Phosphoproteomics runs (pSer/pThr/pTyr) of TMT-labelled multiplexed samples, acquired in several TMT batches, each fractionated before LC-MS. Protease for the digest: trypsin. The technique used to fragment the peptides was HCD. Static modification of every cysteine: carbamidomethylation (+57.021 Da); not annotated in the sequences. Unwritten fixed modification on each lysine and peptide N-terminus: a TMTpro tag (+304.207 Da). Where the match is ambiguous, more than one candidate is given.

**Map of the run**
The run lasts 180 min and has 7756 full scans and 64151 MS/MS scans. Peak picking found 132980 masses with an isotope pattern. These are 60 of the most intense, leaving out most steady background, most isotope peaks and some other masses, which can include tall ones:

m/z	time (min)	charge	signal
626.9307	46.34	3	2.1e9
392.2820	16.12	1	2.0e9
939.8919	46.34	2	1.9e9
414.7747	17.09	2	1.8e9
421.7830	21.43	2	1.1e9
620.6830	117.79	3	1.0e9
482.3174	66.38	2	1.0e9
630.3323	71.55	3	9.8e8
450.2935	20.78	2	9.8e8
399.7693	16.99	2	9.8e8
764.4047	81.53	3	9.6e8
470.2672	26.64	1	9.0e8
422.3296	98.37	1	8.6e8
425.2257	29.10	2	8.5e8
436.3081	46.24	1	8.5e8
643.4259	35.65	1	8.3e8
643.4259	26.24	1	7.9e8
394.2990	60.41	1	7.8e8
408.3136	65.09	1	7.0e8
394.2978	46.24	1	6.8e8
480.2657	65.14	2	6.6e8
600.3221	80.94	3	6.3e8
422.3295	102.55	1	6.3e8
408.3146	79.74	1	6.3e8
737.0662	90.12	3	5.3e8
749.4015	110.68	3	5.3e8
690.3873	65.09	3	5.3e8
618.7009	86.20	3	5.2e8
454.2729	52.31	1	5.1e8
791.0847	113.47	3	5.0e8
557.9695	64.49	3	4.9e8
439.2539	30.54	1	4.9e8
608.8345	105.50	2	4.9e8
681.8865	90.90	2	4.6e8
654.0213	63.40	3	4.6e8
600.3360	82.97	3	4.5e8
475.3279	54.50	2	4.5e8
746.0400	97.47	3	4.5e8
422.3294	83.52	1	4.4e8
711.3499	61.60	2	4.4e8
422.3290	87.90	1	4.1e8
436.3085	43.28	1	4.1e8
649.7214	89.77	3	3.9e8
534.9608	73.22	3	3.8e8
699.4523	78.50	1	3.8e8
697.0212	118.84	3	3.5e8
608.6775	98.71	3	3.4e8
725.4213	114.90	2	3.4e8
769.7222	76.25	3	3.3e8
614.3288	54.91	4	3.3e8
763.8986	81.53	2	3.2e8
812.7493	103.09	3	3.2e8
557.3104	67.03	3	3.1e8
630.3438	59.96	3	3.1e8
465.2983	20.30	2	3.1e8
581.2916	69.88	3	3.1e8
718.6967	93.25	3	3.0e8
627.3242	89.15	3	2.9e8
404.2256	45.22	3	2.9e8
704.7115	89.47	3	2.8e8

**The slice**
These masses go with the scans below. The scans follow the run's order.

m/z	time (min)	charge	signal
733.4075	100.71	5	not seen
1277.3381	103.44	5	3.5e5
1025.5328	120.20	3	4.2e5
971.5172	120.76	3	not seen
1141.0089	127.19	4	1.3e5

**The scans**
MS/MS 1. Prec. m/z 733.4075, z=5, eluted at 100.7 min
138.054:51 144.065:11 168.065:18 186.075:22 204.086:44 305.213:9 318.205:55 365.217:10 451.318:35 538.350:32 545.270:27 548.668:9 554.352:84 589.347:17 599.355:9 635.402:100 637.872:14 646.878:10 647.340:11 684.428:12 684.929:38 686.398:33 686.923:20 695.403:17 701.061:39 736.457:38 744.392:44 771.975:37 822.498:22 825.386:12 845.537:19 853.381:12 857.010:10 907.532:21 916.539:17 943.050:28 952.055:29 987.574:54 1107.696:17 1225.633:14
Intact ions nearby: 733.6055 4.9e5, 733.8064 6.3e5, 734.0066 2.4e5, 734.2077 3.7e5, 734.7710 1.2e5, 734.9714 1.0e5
Fragment matches: none made
Candidate sequences: not identified

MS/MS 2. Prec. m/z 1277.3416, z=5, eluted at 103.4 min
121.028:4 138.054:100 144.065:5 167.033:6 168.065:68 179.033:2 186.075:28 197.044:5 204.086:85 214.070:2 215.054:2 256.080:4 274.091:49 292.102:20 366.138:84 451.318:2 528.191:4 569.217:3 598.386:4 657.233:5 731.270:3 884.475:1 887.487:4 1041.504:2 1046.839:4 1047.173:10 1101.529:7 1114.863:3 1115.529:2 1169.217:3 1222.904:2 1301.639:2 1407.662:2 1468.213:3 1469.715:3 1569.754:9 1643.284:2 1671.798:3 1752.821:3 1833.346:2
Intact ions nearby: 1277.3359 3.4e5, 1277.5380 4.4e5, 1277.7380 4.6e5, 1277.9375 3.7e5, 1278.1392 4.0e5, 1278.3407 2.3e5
Fragment matches:
y1+ +K: 451.318
y2+ +F: 598.386
y5+ +GND: 884.475
y7+ +GC: 1101.529
y9+ +TV: 1301.639
b5+: 887.487
b9+: 1407.662
HexNAc fragment: 138.054
HexNAc fragment: 144.065
HexNAc-2H2O: 168.065
HexNAc-H2O: 186.075
HexNAc: 204.086
NeuAc-H2O: 274.091
NeuAc: 292.102
HexHexNAc: 366.138
Hex2HexNAc: 528.191
HexHexNAcNeuAc: 657.233
Y1+++: 1046.839
Y0++: 1468.213
Y1++: 1569.754
Y4++: 1833.346
Y1+++ M+1: 1047.173
Candidate sequences:
  DRVPDSCCINITVGCGNDFK, glycosylated (about 3447 Da of glycan, composition uncertain), probability 0.90

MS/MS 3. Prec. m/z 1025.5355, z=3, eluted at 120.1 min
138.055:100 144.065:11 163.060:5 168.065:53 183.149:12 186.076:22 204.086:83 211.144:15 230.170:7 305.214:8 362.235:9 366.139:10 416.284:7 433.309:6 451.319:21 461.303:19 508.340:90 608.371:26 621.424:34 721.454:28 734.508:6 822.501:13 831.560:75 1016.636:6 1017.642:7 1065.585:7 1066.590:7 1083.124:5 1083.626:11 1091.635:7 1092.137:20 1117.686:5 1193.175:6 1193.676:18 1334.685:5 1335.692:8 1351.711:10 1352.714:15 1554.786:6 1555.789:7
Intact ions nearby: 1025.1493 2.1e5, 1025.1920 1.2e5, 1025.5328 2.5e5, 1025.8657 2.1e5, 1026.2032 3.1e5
Fragment matches:
y1+ +K: 451.319
y2+ +G: 508.340
y3+ +I: 621.424
y4+ +L: 734.508
y5+ +P: 831.560
y5++: 416.284
y7+ +GQ: 1016.636
y8+ +T: 1117.686
b1+ +G: 362.235
b2+ +V: 461.303
b3+ +F: 608.371
b4+ +I: 721.454
b5+ +T: 822.501
b7+ +NE: 1065.585
b10+ +TGQ: 1351.711
b10-NH3+: 1334.685
a2+: 433.309
HexNAc fragment: 138.055
HexNAc fragment: 144.065
HexNAc-2H2O: 168.065
HexNAc-H2O: 186.076
HexNAc: 204.086
HexHexNAc: 366.139
Y0++: 1091.635
Y1++: 1193.175
internal PL-CO: 183.149
internal PL: 211.144
whole tag: 305.214
y7+ M+1: 1017.642
b7+ M+1: 1066.590
Y1++ M+1: 1193.676
b10-NH3+ M+1: 1335.692
b10+ M+1: 1352.714
Candidate sequences:
  GVFITN[Glycan:HexNAc2Hex3]ETGQPLIGK, probability 0.90

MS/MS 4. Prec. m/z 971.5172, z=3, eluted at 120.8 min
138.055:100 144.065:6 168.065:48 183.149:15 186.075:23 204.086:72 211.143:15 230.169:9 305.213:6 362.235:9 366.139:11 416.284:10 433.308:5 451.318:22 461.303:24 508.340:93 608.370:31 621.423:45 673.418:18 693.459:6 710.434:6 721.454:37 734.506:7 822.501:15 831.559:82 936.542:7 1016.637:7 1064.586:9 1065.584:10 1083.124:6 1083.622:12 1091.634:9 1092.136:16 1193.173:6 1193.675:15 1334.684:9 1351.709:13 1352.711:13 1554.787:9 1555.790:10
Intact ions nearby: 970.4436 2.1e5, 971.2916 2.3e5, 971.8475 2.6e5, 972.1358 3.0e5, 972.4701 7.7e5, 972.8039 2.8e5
Fragment matches:
y1+ +K: 451.318
y2+ +G: 508.340
y3+ +I: 621.423
y4+ +L: 734.506
y5+ +P: 831.559
y5++: 416.284
y7+ +GQ: 1016.637
b1+ +G: 362.235
b2+ +V: 461.303
b3+ +F: 608.370
b4+ +I: 721.454
b5+ +T: 822.501
b6+ +N: 936.542
b7+ +E: 1065.584
b10+ +TGQ: 1351.709
b10-NH3+: 1334.684
a2+: 433.308
a4+: 693.459
HexNAc fragment: 138.055
HexNAc fragment: 144.065
HexNAc-2H2O: 168.065
HexNAc-H2O: 186.075
HexNAc: 204.086
HexHexNAc: 366.139
Y0++: 1091.634
Y1++: 1193.173
internal PL-CO: 183.149
internal PL: 211.143
whole tag: 305.213
Y0++ M+1: 1092.136
Y1++ M+1: 1193.675
b10+ M+1: 1352.711
Candidate sequences:
  GVFITN[Glycan:HexNAc2Hex2]ETGQPLIGK, probability 0.90

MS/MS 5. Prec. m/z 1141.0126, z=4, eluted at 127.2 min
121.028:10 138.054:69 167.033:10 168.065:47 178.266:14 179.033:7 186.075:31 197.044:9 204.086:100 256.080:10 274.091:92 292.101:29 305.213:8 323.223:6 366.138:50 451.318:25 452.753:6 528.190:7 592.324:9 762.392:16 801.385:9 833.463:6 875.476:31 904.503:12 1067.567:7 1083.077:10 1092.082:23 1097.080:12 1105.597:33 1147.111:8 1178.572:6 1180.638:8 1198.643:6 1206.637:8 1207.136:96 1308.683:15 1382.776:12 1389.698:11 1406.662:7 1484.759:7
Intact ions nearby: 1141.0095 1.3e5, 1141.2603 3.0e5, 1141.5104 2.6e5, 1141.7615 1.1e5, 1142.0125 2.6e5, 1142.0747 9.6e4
Fragment matches:
y1+ +K: 451.318
b3+ +DAT: 592.324
b5+ +IQ: 833.463
b6+ +A: 904.503
b7+ +Y: 1067.567
b8+ +L: 1180.638
HexNAc fragment: 138.054
HexNAc-2H2O: 168.065
HexNAc-H2O: 186.075
HexNAc: 204.086
HexHexNAc: 366.138
Hex2HexNAc: 528.190
Y0++: 1105.597
Y1++: 1207.136
Y2++: 1308.683
Y3++: 1389.698
whole tag: 305.213
Candidate sequences:
  DATIQAYLSSGNFSK plus an N-glycan near 2351 Da; its composition is open, probability 0.90

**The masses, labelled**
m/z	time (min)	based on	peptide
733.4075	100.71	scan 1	not assigned
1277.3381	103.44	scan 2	DRVPDSCCINITVGCGNDFK with an N-glycan of about 3447 Da, composition not settled
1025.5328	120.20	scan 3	GVFITN[Glycan:HexNAc2Hex3]ETGQPLIGK
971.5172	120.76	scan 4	GVFITN[Glycan:HexNAc2Hex2]ETGQPLIGK
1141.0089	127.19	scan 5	DATIQAYLSSGNFSK plus an N-glycan near 2351 Da; its composition is open